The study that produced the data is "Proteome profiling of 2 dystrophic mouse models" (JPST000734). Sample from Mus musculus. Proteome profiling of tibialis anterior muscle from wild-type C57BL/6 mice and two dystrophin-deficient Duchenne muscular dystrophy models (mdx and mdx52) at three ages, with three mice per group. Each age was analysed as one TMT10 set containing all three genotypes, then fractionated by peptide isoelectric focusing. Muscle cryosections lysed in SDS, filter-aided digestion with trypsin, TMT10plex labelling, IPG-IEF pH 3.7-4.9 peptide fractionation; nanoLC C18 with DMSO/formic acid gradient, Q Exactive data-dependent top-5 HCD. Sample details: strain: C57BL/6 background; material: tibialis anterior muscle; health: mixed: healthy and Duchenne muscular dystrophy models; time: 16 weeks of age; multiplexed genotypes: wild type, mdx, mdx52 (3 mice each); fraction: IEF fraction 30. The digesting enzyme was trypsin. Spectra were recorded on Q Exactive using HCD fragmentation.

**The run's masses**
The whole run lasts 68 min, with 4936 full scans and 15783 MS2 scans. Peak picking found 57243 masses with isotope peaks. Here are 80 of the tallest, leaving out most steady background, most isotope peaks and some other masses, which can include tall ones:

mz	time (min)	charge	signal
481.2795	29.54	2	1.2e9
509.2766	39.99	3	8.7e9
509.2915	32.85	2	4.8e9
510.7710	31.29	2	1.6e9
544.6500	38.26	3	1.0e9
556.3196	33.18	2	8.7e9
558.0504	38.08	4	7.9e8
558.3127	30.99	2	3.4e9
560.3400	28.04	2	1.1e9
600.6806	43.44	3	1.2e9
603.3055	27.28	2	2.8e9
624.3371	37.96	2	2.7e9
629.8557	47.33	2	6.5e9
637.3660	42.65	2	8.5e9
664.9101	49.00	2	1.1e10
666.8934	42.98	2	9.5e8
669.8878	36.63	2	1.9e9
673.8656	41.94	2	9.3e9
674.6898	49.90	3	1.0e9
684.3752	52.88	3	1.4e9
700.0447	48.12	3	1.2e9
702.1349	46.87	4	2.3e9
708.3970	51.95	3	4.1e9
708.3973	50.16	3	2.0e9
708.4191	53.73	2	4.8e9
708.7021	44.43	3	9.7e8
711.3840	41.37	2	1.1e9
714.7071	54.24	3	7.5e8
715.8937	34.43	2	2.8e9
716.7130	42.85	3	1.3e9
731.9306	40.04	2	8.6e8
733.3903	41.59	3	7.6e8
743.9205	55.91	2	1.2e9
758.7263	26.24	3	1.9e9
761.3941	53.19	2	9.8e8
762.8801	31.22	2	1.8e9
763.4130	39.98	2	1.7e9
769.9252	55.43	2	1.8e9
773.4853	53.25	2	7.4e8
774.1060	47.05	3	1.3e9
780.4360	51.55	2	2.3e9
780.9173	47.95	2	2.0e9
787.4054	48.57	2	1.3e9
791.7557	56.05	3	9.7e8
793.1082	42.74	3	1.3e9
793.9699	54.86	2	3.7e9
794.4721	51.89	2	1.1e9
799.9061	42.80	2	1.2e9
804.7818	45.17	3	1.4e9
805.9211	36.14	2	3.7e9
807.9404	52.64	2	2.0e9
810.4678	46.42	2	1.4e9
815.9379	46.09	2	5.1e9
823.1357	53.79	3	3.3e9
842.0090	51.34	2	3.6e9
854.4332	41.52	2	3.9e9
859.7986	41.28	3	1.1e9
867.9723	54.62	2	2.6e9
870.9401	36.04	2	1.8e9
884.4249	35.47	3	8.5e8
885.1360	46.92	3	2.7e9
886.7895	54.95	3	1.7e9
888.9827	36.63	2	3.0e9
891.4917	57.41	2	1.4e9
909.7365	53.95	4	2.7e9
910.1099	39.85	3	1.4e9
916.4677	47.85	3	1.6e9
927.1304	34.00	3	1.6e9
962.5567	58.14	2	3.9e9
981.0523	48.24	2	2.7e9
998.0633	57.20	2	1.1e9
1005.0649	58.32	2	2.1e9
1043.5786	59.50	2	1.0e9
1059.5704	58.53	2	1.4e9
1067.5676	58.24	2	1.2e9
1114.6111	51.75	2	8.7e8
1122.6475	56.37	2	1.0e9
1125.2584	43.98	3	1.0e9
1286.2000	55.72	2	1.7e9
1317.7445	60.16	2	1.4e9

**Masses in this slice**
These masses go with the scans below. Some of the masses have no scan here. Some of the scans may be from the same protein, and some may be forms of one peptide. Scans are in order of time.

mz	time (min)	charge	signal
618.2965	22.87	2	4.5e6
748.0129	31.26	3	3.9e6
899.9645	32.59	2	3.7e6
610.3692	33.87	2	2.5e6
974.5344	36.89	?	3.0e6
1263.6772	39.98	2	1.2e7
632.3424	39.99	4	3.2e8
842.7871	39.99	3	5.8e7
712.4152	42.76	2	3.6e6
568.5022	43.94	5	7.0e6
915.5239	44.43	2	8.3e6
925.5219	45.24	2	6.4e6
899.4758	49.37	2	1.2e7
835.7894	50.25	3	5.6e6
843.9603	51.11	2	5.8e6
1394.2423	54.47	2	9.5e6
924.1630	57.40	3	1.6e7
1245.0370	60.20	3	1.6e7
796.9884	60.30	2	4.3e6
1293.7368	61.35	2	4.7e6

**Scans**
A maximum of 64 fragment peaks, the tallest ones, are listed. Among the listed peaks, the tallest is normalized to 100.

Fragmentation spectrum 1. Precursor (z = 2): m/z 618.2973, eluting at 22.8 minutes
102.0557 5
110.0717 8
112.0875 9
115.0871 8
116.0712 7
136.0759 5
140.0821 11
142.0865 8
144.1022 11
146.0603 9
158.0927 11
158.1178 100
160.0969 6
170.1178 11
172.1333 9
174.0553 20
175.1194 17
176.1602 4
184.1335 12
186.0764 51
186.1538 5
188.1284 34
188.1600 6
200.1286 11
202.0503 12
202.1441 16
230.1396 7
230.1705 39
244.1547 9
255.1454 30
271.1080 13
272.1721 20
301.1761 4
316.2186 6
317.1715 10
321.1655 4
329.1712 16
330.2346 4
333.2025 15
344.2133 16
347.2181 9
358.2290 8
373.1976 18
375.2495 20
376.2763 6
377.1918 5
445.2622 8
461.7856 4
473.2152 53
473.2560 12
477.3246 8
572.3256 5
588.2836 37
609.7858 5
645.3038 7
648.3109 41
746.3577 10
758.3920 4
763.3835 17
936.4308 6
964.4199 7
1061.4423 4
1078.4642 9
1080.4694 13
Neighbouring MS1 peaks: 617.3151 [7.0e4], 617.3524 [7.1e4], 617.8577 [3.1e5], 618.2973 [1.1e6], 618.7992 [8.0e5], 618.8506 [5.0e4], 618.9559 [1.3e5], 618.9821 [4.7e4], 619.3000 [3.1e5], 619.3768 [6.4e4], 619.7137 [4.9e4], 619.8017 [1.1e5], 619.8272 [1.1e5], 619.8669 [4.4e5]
Peptide: (tmt)-NEDGTW(diox)PR
Conf.: high
Protein: Ubiquitin carboxyl-terminal hydrolase 15 (Usp15, Q8R5H1) (or a close relative)
Peak labels: 102.0557 is imm. E; 112.0875 is imm. R-NH3; 158.0927 is y1-NH3; 175.1194 is y1; 230.1705 is intact tag; 255.1454 is y2-NH3; 272.1721 is y2; 316.2186 is a1; 344.2133 is b1; 445.2622 is a2; 473.2152 is y3-NH3; 473.2560 is b2; 588.2836 is b3; 609.7858 is p-NH3 2+; 645.3038 is b4; 648.3109 is y5; 746.3577 is b5; 936.4308 is a6; 964.4199 is b6

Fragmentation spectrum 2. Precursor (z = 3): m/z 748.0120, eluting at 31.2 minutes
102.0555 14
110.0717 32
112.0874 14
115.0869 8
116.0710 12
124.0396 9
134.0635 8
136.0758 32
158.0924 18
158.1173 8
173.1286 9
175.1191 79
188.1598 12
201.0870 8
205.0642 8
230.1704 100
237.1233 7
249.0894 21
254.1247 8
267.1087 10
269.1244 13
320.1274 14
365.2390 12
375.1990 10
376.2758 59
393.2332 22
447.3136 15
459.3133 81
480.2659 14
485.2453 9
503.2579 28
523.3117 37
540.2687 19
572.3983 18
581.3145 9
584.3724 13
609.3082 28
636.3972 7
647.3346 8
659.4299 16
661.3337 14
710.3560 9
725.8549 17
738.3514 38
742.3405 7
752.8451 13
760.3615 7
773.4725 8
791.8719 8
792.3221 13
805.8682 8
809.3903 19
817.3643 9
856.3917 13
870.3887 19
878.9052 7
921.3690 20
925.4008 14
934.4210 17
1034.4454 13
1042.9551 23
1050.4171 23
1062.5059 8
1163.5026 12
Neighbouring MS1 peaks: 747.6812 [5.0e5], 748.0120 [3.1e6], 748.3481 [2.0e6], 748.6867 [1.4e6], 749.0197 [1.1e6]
Peptide: (tmt)-YSEEANRIEEC(cam)EQAER
Conf.: very high
Protein: ERO1-like protein alpha (Ero1a, Q8R180)
Peak labels: 102.0555 is imm. E; 112.0874 is imm. R-NH3; 136.0758 is imm. Y; 158.0924 is y1-NH3; 175.1191 is y1; 201.0870 is int. EA; 230.1704 is intact tag; 365.2390 is a1; 375.1990 is y3; 393.2332 is b1; 480.2659 is b2; 485.2453 is y4-H2O; 503.2579 is y4; 540.2687 is b7 2+; 581.3145 is a3; 609.3082 is b3; 661.3337 is b9 2+; 710.3560 is a4; 725.8549 is b10 2+; 738.3514 is b4; 742.3405 is p-NH3 3+; 752.8451 is y12 2+; 805.8682 is b11 2+; 809.3903 is b5; 817.3643 is y13 2+; 870.3887 is b12 2+; 921.3690 is y7; 925.4008 is y15 2+; 934.4210 is b13 2+; 1050.4171 is y8; 1062.5059 is b7-NH3; 1163.5026 is y9

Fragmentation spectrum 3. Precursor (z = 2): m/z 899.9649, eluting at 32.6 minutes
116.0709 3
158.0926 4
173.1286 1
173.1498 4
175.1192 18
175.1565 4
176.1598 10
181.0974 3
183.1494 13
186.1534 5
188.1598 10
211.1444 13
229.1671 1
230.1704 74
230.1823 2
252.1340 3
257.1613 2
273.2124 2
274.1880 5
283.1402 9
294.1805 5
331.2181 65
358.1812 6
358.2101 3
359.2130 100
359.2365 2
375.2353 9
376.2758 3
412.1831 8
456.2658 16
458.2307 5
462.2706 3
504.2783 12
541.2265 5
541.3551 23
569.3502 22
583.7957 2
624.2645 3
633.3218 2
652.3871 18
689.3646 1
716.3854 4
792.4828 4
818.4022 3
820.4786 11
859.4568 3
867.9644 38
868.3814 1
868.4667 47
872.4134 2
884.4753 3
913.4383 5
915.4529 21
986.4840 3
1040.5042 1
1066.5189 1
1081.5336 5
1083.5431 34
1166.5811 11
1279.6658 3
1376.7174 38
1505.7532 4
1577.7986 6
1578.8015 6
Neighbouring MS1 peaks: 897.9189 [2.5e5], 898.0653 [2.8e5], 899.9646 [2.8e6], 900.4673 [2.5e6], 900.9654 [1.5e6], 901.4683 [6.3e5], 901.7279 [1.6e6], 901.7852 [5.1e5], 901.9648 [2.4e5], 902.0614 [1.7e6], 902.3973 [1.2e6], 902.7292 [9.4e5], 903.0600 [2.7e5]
Peptide: (tmt)-EPIM(ox)PAPGQEETVR
Conf.: very high
Protein: Lipoma-preferred partner homolog (Lpp, Q8BFW7)
Peak labels: 158.0926 is y1-NH3; 175.1192 is y1; 183.1494 is int. PI-CO; 211.1444 is int. PI; 230.1704 is intact tag; 257.1613 is y2-NH3; 274.1880 is y2; 283.1402 is int. PGQ; 331.2181 is a1; 358.1812 is int. PIM(ox); 358.2101 is y3-NH3; 359.2130 is b1; 375.2353 is y3; 412.1831 is int. PGQE; 456.2658 is b2; 458.2307 is y8 2+; 504.2783 is y4; 541.2265 is int. PGQEE; 541.3551 is a3; 569.3502 is b3; 633.3218 is y5; 652.3871 is b4-CH4SO; 716.3854 is b4; 818.4022 is y7; 820.4786 is b6-CH4SO; 867.9644 is p-CH4SO 2+; 868.4667 is p-CH4SO 2+ isotope; 884.4753 is b6; 915.4529 is y8; 986.4840 is y9; 1066.5189 is y10-NH3; 1083.5431 is y10; 1166.5811 is y11-CH4SO; 1279.6658 is y12-CH4SO; 1376.7174 is y13-CH4SO

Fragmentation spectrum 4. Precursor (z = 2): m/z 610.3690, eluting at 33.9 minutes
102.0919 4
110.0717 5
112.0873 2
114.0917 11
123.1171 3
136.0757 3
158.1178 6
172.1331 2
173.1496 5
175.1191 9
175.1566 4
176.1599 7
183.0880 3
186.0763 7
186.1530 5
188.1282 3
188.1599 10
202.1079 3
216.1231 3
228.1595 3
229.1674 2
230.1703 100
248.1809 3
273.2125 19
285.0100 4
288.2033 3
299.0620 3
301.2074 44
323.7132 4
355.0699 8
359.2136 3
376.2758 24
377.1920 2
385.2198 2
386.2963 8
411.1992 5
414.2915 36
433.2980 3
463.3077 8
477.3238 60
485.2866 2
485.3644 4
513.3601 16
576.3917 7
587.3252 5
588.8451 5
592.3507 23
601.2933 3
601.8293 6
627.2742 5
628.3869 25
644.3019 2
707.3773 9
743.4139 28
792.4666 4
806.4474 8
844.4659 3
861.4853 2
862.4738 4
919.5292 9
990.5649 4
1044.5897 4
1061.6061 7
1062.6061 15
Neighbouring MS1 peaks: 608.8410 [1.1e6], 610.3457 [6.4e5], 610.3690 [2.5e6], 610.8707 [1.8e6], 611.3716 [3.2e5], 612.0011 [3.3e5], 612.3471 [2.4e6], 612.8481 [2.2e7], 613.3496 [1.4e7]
Peptide: (tmt)-ALVDDTK(tmt)
Conf.: very high
Protein: Oncostatin-M-specific receptor subunit beta (Osmr, O70458)
Peak labels: 230.1703 is intact tag; 273.2125 is a1; 301.2074 is b1; 376.2758 is y1; 386.2963 is a2; 414.2915 is b2; 477.3238 is y2; 485.3644 is a3; 513.3601 is b3; 592.3507 is y3; 628.3869 is b4; 707.3773 is y4; 743.4139 is b5; 806.4474 is y5; 844.4659 is b6; 919.5292 is y6

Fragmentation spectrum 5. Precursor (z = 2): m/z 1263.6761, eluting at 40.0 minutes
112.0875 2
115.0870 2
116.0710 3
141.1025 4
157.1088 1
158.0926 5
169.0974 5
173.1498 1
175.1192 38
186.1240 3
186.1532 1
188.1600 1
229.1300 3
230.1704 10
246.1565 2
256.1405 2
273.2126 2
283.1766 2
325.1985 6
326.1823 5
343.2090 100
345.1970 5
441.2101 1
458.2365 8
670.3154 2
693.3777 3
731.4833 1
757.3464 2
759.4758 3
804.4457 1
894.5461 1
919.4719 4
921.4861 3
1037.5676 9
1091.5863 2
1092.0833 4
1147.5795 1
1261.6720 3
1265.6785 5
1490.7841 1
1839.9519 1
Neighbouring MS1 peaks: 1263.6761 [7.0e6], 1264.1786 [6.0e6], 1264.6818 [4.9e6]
Peptide: (tmt)-N(deam)GK(tmt)YDLDFK(tmt)SPDDPAR
Conf.: very high
Protein: Beta-enolase (Eno3, P21550)
Peak labels: 112.0875 is imm. R-NH3; 141.1025 is int. PA-CO; 157.1088 is y1-H2O; 158.0926 is y1-NH3; 169.0974 is int. PA; 175.1192 is y1; 229.1300 is y2-NH3; 230.1704 is intact tag; 246.1565 is y2; 325.1985 is y3-H2O; 326.1823 is y3-NH3; 343.2090 is y3; 345.1970 is b1; 441.2101 is y4-NH3; 458.2365 is y4; 670.3154 is y6; 693.3777 is int. GK(tmt)YD; 731.4833 is a3; 757.3464 is y7; 759.4758 is b3; 1037.5676 is b5; 1091.5863 is y15 2+; 1092.0833 is y15 2+ isotope; 1261.6720 is y9; 1265.6785 is b7

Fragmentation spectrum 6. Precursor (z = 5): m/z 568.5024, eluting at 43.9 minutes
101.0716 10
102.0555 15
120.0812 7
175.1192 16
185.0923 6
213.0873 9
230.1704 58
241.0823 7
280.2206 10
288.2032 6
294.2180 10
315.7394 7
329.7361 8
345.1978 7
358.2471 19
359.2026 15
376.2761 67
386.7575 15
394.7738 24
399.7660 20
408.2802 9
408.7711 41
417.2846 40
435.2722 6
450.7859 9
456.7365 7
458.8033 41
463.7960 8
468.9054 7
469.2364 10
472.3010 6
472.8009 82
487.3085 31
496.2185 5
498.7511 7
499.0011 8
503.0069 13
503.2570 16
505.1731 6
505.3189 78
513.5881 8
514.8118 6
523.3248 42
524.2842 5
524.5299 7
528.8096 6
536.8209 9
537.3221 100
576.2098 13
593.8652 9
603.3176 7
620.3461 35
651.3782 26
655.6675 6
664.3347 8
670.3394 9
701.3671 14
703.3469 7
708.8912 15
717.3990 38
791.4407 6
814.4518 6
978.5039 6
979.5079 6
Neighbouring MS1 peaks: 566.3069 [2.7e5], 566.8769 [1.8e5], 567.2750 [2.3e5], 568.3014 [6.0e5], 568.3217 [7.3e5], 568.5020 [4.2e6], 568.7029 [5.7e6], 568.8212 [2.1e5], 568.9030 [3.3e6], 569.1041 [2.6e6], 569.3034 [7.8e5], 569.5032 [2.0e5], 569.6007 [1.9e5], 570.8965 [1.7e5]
Peptide: unidentified

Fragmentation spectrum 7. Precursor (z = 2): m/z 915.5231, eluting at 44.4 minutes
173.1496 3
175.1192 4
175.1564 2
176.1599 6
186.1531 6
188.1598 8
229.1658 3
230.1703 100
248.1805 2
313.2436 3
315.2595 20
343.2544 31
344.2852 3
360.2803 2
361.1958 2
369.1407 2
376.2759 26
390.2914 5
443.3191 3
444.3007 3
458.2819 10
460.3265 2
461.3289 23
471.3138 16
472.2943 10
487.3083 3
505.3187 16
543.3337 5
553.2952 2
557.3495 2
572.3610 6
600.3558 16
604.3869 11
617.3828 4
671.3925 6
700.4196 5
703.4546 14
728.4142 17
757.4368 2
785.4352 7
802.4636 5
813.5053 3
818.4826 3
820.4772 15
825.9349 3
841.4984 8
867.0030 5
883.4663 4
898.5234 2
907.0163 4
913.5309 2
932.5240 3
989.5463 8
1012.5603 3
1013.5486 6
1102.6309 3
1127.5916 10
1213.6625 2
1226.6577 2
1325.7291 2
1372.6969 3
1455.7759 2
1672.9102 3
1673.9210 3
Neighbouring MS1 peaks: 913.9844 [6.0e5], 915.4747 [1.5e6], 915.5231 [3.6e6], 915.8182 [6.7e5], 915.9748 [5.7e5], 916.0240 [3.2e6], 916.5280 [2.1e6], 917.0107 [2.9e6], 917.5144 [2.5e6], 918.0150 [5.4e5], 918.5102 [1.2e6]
Peptide: (tmt)-LQEQLGNDVVEK(tmt)
Conf.: very high
Protein: Phosphomannomutase 2 (Pmm2, Q9Z2M7)
Peak labels: 230.1703 is intact tag; 315.2595 is a1; 343.2544 is b1; 376.2759 is y1; 443.3191 is a2; 471.3138 is b2; 487.3083 is y2-H2O; 505.3187 is y2; 572.3610 is a3; 600.3558 is b3; 604.3869 is y3; 700.4196 is a4; 703.4546 is y4; 728.4142 is b4; 813.5053 is a5; 818.4826 is y5; 841.4984 is b5; 898.5234 is b6; 907.0163 is p-NH3 2+; 932.5240 is y6; 989.5463 is y7; 1012.5603 is b7; 1102.6309 is y8; 1127.5916 is b8; 1213.6625 is y9-NH3; 1226.6577 is b9; 1325.7291 is b10

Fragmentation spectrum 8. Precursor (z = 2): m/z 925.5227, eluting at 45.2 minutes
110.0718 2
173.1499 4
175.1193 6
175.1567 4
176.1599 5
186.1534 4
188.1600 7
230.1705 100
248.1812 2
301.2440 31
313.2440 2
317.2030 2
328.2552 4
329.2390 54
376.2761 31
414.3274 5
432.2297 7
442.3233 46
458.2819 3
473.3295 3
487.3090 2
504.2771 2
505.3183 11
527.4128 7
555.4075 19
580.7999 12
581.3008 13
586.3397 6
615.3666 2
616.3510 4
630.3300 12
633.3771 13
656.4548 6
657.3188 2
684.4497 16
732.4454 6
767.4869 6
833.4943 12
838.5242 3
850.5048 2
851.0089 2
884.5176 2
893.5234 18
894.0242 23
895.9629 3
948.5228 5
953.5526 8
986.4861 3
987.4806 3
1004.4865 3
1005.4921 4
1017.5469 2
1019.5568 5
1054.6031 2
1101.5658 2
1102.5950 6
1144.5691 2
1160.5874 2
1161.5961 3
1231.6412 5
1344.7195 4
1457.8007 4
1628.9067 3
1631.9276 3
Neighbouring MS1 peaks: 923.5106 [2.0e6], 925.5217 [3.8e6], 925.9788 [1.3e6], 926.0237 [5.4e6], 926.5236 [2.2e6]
Peptide: (tmt)-VLIEM(ox)ADTVQEK(tmt)
Conf.: very high
Protein: Inactive phospholipase C-like protein 1 (Plcl1, Q3USB7)
Peak labels: 230.1705 is intact tag; 301.2440 is a1; 329.2390 is b1; 376.2761 is y1; 414.3274 is a2; 442.3233 is b2; 487.3090 is y2-H2O; 505.3183 is y2; 527.4128 is a3; 555.4075 is b3; 615.3666 is y3-H2O; 616.3510 is y3-NH3; 633.3771 is y3; 656.4548 is a4; 684.4497 is b4; 732.4454 is y4; 767.4869 is b5-CH4SO; 833.4943 is y5; 838.5242 is b6-CH4SO; 884.5176 is b6-H2O; 893.5234 is p-CH4SO 2+; 894.0242 is p-CH4SO 2+ isotope; 948.5228 is y6; 953.5526 is b7-CH4SO; 1017.5469 is b7; 1019.5568 is y7; 1054.6031 is b8-CH4SO; 1102.5950 is y8-CH4SO; 1231.6412 is y9-CH4SO; 1344.7195 is y10-CH4SO; 1457.8007 is y11-CH4SO

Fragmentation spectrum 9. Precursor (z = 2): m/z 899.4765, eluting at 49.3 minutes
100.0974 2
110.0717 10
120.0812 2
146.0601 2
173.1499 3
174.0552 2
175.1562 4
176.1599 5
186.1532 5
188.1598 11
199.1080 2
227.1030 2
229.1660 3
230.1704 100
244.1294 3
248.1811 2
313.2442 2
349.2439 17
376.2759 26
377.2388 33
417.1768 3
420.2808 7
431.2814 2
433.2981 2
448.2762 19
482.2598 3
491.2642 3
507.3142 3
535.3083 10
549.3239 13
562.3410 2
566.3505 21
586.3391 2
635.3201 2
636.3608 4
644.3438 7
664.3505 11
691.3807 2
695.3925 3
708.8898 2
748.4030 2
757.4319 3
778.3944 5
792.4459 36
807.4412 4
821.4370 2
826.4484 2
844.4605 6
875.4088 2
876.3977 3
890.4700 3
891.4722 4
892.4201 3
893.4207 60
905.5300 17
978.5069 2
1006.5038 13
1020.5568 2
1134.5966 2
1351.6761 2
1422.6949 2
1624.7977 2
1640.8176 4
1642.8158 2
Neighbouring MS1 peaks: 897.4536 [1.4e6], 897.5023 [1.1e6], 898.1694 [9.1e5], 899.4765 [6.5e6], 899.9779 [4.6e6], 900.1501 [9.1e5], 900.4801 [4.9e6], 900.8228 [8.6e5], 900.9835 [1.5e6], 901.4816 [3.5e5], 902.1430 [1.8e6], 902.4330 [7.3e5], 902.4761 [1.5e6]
Peptide: (tmt)-FASENDLPEW(kyn)K(tmt)
Conf.: high
Protein: Ran-specific GTPase-activating protein (Ranbp1, P34022)
Peak labels: 120.0812 is imm. F; 199.1080 is int. PE-CO; 227.1030 is int. PE; 230.1704 is intact tag; 349.2439 is a1; 376.2759 is y1; 377.2388 is b1; 417.1768 is int. PEW(kyn); 420.2808 is a2; 448.2762 is b2; 507.3142 is a3; 535.3083 is b3; 549.3239 is y2-NH3; 566.3505 is y2; 664.3505 is b4; 695.3925 is y3; 778.3944 is b5; 792.4459 is y4; 875.4088 is b6-H2O; 876.3977 is b6-NH3; 890.4700 is p-H2O 2+; 893.4207 is b6; 905.5300 is y5; 978.5069 is a7; 1006.5038 is b7; 1020.5568 is y6; 1134.5966 is y7

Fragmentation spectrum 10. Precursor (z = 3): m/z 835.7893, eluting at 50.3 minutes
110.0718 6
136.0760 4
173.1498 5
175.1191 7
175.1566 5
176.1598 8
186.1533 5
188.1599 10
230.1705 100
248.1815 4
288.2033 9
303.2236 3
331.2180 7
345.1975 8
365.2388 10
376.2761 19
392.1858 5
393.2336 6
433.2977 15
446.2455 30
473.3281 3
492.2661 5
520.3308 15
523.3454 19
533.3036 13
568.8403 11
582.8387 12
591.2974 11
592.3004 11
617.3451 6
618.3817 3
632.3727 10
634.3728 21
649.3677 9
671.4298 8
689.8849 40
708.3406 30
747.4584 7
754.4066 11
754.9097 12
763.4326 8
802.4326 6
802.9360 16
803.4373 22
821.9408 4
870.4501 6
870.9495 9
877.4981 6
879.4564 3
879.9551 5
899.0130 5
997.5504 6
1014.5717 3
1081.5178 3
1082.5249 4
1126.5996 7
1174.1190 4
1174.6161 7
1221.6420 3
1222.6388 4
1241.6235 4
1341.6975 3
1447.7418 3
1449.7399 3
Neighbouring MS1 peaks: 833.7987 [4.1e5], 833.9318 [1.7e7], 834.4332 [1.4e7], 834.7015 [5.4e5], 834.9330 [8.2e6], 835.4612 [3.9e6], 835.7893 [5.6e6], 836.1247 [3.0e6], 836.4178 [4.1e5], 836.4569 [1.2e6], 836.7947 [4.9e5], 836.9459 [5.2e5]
Peptide: (tmt)-TDFDK(tmt)VVDEYSLNSGK(tmt) with an M+1 precursor
Conf.: very high
Protein: Hexokinase-1 (Hk1, P17710)
Peak labels: 136.0760 is imm. Y; 230.1705 is intact tag; 303.2236 is a1; 331.2180 is b1; 376.2761 is y1; 433.2977 is y2; 446.2455 is b2; 520.3308 is y3; 533.3036 is b5 2+; 582.8387 is b6 2+; 617.3451 is y4-NH3; 632.3727 is b7 2+; 634.3728 is y4; 671.4298 is int. DK(tmt)VV; 689.8849 is b8 2+; 708.3406 is b4; 747.4584 is y5; 754.4066 is b9 2+; 754.9097 is b9 2+ isotope; 870.4501 is b11-H2O 2+; 870.9495 is b11-NH3 2+; 879.4564 is b11 2+; 879.9551 is b11 2+ isotope; 899.0130 is y12 2+; 997.5504 is y7; 1126.5996 is y8; 1241.6235 is y9

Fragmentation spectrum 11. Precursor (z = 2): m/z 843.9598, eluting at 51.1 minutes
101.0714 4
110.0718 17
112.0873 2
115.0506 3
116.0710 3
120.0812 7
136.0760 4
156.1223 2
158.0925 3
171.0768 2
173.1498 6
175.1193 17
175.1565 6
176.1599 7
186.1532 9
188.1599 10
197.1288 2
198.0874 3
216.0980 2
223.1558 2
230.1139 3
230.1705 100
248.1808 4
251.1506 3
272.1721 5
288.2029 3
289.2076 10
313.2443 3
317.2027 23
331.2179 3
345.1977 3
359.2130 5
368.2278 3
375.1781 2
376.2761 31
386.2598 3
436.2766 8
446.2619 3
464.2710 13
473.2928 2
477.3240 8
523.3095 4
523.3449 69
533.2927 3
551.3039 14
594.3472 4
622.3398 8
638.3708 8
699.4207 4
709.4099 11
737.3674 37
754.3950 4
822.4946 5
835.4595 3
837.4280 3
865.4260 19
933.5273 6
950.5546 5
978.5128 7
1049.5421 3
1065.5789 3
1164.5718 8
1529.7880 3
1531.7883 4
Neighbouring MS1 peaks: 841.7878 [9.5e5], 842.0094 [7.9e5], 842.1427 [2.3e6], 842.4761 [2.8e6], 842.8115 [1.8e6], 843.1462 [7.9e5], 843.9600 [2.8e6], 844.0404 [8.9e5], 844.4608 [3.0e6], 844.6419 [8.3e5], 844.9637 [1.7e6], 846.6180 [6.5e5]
Peptide: (tmt)-SFSADQIADFK(tmt)
Conf.: very high
Protein: Isoform MLC3 of Myosin light chain 1/3, skeletal muscle isoform (Myl1, P05977-2) (or a close relative)
Peak labels: 101.0714 is imm. Q; 120.0812 is imm. F; 230.1705 is intact tag; 289.2076 is a1; 317.2027 is b1; 376.2761 is y1; 436.2766 is a2; 446.2619 is b2-H2O; 464.2710 is b2; 523.3095 is a3; 523.3449 is y2; 533.2927 is y7 2+; 551.3039 is b3; 594.3472 is a4; 622.3398 is b4; 638.3708 is y3; 709.4099 is y4; 737.3674 is b5; 822.4946 is y5; 837.4280 is a6; 865.4260 is b6; 933.5273 is y6-NH3; 950.5546 is y6; 978.5128 is b7; 1049.5421 is b8; 1065.5789 is y7; 1164.5718 is b9

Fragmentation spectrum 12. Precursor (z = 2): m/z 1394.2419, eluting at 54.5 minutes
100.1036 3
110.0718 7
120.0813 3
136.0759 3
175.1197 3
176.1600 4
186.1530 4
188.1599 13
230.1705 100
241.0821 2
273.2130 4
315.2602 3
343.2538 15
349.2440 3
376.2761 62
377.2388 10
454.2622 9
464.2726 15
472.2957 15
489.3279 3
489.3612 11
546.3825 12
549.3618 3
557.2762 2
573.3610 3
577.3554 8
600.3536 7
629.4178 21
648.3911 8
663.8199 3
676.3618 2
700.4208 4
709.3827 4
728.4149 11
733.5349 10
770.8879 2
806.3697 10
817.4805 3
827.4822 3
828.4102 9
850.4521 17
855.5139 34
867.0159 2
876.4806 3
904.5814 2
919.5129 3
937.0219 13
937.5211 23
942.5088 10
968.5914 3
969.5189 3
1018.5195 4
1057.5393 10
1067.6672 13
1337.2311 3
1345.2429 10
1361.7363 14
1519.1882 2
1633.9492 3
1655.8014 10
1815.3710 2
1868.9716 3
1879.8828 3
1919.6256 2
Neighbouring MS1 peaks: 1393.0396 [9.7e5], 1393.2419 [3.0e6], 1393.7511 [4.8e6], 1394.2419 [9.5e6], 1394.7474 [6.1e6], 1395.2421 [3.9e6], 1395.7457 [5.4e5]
Peptide: (tmt)-FSIASDYRLEEDVLPEM(ox)GIK(tmt) with an M+1 precursor
Conf.: high
Alternatives: (tmt)-FSIASDYRLEEDVLP(ox)EMGIK(tmt) with an M+1 precursor (very low)
Localization is not certain.
Protein: Serine (or cysteine) peptidase inhibitor, clade A, member 3K (Serpina3k, A0A0R4J0I1)
Peak labels under the best match: 120.0813 is imm. F; 136.0759 is imm. Y; 230.1705 is intact tag; 349.2440 is a1; 376.2761 is y1; 377.2388 is b1; 464.2726 is b2; 489.3612 is y2; 546.3825 is y3; 549.3618 is a3; 577.3554 is b3; 629.4178 is y4-CH4SO; 648.3911 is b4; 828.4102 is b12 2+; 850.4521 is b6; 855.5139 is y6-CH4SO; 919.5129 is y6; 1067.6672 is y8-CH4SO; 1361.7363 is p-CH4SO 2+; 1655.8014 is b12

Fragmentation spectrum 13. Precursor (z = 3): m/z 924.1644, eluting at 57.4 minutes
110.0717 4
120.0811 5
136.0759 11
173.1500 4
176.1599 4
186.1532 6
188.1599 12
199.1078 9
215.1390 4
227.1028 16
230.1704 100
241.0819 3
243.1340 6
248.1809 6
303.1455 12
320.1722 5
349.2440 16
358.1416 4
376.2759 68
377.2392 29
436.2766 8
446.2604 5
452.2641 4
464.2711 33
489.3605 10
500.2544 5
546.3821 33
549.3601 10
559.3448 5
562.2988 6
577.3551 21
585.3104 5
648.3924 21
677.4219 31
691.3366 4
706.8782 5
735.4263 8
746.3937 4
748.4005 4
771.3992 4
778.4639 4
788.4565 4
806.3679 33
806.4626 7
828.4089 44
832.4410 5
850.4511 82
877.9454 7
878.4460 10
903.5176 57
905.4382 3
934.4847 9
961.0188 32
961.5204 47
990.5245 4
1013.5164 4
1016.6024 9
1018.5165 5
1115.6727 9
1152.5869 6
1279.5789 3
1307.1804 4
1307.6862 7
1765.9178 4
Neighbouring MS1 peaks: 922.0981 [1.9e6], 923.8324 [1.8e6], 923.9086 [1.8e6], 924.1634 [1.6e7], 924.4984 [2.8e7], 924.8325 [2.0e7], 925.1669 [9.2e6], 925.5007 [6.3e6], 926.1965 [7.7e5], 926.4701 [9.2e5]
Peptide: (tmt)-FSIASDYRLEEDVLPEMGIK(tmt)
Conf.: very high
Protein: Serine (or cysteine) peptidase inhibitor, clade A, member 3K (Serpina3k, A0A0R4J0I1)
Peak labels: 120.0811 is imm. F; 136.0759 is imm. Y; 199.1078 is int. PE-CO; 215.1390 is int. LE-CO; 227.1028 is int. PE; 230.1704 is intact tag; 243.1340 is int. LE; 320.1722 is int. YR; 349.2440 is a1; 358.1416 is int. PEM; 376.2759 is y1; 377.2392 is b1; 436.2766 is a2; 446.2604 is b2-H2O; 452.2641 is y6 2+; 464.2711 is b2; 489.3605 is y2; 546.3821 is y3; 549.3601 is a3; 559.3448 is b3-H2O; 562.2988 is int. YRLE; 577.3551 is b3; 585.3104 is b8 2+; 648.3924 is b4; 677.4219 is y4; 735.4263 is b5; 788.4565 is y5-H2O; 806.4626 is y5; 828.4089 is b12 2+; 832.4410 is b6-H2O; 850.4511 is b6; 877.9454 is b13 2+; 878.4460 is b13 2+ isotope; 903.5176 is y6; 934.4847 is b14 2+; 961.0188 is y14 2+; 961.5204 is y14 2+ isotope; 1013.5164 is b7; 1016.6024 is y7; 1115.6727 is y8; 1152.5869 is b8-NH3

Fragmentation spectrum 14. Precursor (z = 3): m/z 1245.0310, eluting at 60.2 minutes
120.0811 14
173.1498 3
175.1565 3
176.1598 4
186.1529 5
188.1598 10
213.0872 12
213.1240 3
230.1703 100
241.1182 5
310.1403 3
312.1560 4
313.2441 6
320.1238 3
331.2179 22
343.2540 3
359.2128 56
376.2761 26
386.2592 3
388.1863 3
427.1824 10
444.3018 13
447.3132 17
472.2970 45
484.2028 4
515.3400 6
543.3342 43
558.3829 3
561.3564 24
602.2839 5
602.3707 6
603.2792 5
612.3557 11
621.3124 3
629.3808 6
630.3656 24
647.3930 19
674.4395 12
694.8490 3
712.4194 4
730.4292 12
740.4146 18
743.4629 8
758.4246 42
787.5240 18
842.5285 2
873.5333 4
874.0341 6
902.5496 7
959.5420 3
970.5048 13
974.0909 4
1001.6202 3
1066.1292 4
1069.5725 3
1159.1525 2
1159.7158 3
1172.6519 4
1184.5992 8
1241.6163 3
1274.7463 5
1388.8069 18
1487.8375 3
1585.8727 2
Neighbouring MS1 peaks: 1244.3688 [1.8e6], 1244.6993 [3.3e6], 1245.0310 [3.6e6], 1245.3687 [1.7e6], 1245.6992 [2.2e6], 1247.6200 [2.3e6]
Peptide: (tmt)-ELASQPDVDGFLVGGASLK(tmt)P(ox)EFVDIINAK(tmt)
Conf.: moderate
Protein: Triosephosphate isomerase (Tpi1, P17751), if the peptide is right
Peak labels: 120.0811 is imm. F; 213.0872 is int. PD; 230.1703 is intact tag; 312.1560 is int. PDV; 320.1238 is int. DGF; 331.2179 is a1; 359.2128 is b1; 376.2761 is y1; 427.1824 is int. PDVD; 444.3018 is a2; 447.3132 is y2; 472.2970 is b2; 484.2028 is int. PDVDG; 515.3400 is a3; 543.3342 is b3; 558.3829 is int. SLK(tmt); 561.3564 is y3; 602.3707 is a4; 612.3557 is b4-H2O; 630.3656 is b4; 674.4395 is y4; 730.4292 is a5; 740.4146 is b5-H2O; 758.4246 is b5; 787.5240 is y5; 902.5496 is y6; 970.5048 is b7; 1001.6202 is y7; 1069.5725 is b8; 1184.5992 is b9; 1241.6163 is b10

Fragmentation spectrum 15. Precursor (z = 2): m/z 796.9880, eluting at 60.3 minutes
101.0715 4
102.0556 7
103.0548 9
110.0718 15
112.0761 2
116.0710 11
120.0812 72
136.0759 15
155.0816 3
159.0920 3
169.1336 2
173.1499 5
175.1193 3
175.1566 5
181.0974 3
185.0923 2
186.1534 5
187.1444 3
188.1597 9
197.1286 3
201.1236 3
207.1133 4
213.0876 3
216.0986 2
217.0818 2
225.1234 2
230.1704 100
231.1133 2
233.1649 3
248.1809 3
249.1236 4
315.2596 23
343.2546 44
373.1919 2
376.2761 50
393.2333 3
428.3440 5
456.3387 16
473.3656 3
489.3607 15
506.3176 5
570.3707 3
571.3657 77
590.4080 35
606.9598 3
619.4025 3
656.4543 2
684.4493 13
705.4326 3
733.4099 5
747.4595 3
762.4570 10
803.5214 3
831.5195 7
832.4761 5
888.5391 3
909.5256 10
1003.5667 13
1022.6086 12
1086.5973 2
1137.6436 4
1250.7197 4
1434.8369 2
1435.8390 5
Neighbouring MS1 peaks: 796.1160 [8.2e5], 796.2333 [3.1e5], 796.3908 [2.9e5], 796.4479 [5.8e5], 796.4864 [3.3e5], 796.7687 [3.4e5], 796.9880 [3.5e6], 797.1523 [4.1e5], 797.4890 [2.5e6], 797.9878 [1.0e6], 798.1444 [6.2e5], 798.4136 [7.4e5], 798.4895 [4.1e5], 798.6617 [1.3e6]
Peptide: (tmt)-LLDLFGDTLK(tmt)
Conf.: very high
Protein: Pericentrin (Pcnt, P48725)
Peak labels: 120.0812 is imm. F; 217.0818 is int. DT; 230.1704 is intact tag; 315.2596 is a1; 343.2546 is b1; 376.2761 is y1; 428.3440 is a2; 456.3387 is b2; 489.3607 is y2; 571.3657 is b3; 590.4080 is y3; 656.4543 is a4; 684.4493 is b4; 705.4326 is y4; 762.4570 is y5; 803.5214 is a5; 831.5195 is b5; 888.5391 is b6; 909.5256 is y6; 1003.5667 is b7; 1022.6086 is y7; 1086.5973 is b8-H2O; 1137.6436 is y8; 1250.7197 is y9

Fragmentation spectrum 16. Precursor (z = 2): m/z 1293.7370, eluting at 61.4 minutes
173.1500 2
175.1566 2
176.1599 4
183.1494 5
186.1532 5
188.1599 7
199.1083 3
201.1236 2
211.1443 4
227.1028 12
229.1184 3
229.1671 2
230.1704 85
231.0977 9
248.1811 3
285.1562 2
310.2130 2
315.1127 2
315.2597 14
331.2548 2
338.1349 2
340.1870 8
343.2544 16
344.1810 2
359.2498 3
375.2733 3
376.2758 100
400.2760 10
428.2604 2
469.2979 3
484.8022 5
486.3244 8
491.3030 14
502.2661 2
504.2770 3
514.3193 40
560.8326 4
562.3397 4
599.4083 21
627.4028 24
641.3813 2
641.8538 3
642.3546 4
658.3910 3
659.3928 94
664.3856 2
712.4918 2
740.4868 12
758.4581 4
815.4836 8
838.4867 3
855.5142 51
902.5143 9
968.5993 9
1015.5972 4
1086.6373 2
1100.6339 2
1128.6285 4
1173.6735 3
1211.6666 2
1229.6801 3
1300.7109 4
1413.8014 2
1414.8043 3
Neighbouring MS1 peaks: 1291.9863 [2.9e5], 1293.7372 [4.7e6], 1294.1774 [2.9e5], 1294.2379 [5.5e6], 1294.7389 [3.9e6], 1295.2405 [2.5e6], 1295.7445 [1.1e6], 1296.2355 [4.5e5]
Peptide: (tmt)-IGNILDLC(cam)TALSALSGVPADK(tmt)
Conf.: very high
Protein: Ubiquitin carboxyl-terminal hydrolase 15 (Usp15, Q8R5H1)
Peak labels: 201.1236 is int. LS; 229.1184 is int. LD; 230.1704 is intact tag; 285.1562 is int. GNI; 315.2597 is a1; 343.2544 is b1; 359.2498 is y1-NH3; 376.2758 is y1; 400.2760 is b2; 486.3244 is a3; 491.3030 is y2; 514.3193 is b3; 562.3397 is y3; 599.4083 is a4; 627.4028 is b4; 641.3813 is y4-H2O; 659.3928 is y4; 712.4918 is a5; 740.4868 is b5; 758.4581 is y5; 815.4836 is y6; 838.4867 is b6-NH3; 855.5142 is b6; 902.5143 is y7; 968.5993 is b7; 1015.5972 is y8; 1086.6373 is y9; 1100.6339 is a8; 1128.6285 is b8; 1173.6735 is y10; 1211.6666 is b9-H2O; 1229.6801 is b9; 1300.7109 is b10; 1413.8014 is b11; 1414.8043 is b11 isotope

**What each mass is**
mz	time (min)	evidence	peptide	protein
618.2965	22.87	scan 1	(tmt)-NEDGTW(diox)PR	Usp15 (or a close relative)
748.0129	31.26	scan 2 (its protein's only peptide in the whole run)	(tmt)-YSEEANRIEEC(cam)EQAER	Ero1a (rests on one peptide)
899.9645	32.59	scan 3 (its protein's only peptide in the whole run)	(tmt)-EPIM(ox)PAPGQEETVR	Lpp (rests on one peptide)
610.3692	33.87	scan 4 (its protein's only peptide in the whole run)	(tmt)-ALVDDTK(tmt)	Osmr (rests on one peptide)
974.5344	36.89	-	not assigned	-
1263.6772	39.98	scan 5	(tmt)-N(deam)GK(tmt)YDLDFK(tmt)SPDDPAR	Eno3
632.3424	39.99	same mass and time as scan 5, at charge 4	(tmt)-N(deam)GK(tmt)YDLDFK(tmt)SPDDPAR	Eno3
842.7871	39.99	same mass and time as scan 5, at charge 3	(tmt)-N(deam)GK(tmt)YDLDFK(tmt)SPDDPAR	Eno3
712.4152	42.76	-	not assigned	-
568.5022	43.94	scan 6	not assigned	-
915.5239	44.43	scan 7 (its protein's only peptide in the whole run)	(tmt)-LQEQLGNDVVEK(tmt)	Pmm2 (rests on one peptide)
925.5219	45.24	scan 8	(tmt)-VLIEM(ox)ADTVQEK(tmt)	Plcl1
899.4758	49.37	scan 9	(tmt)-FASENDLPEW(kyn)K(tmt)	Ranbp1
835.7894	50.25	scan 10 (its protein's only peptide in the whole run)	(tmt)-TDFDK(tmt)VVDEYSLNSGK(tmt) with an M+1 precursor	Hk1 (rests on one peptide)
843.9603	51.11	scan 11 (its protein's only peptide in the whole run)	(tmt)-SFSADQIADFK(tmt)	Myl1 (or a close relative) (rests on one peptide)
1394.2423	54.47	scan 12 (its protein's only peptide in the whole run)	(tmt)-FSIASDYRLEEDVLPEM(ox)GIK(tmt) with an M+1 precursor (site uncertain)	Serpina3k (rests on one peptide)
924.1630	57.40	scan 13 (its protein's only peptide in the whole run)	(tmt)-FSIASDYRLEEDVLPEMGIK(tmt)	Serpina3k (rests on one peptide)
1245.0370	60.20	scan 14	(tmt)-ELASQPDVDGFLVGGASLK(tmt)P(ox)EFVDIINAK(tmt) (uncertain)	Tpi1, if the peptide is right
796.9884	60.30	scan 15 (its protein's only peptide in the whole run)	(tmt)-LLDLFGDTLK(tmt)	Pcnt (rests on one peptide)
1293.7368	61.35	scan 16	(tmt)-IGNILDLC(cam)TALSALSGVPADK(tmt)	Usp15

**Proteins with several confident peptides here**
- Scans 1 and 16: 2 peptides of Ubiquitin carboxyl-terminal hydrolase 15 (Usp15, Q8R5H1). These scans cover residues 215-222 and 499-519 of its 981 residues. 1 of the peptides could also come from a close relative.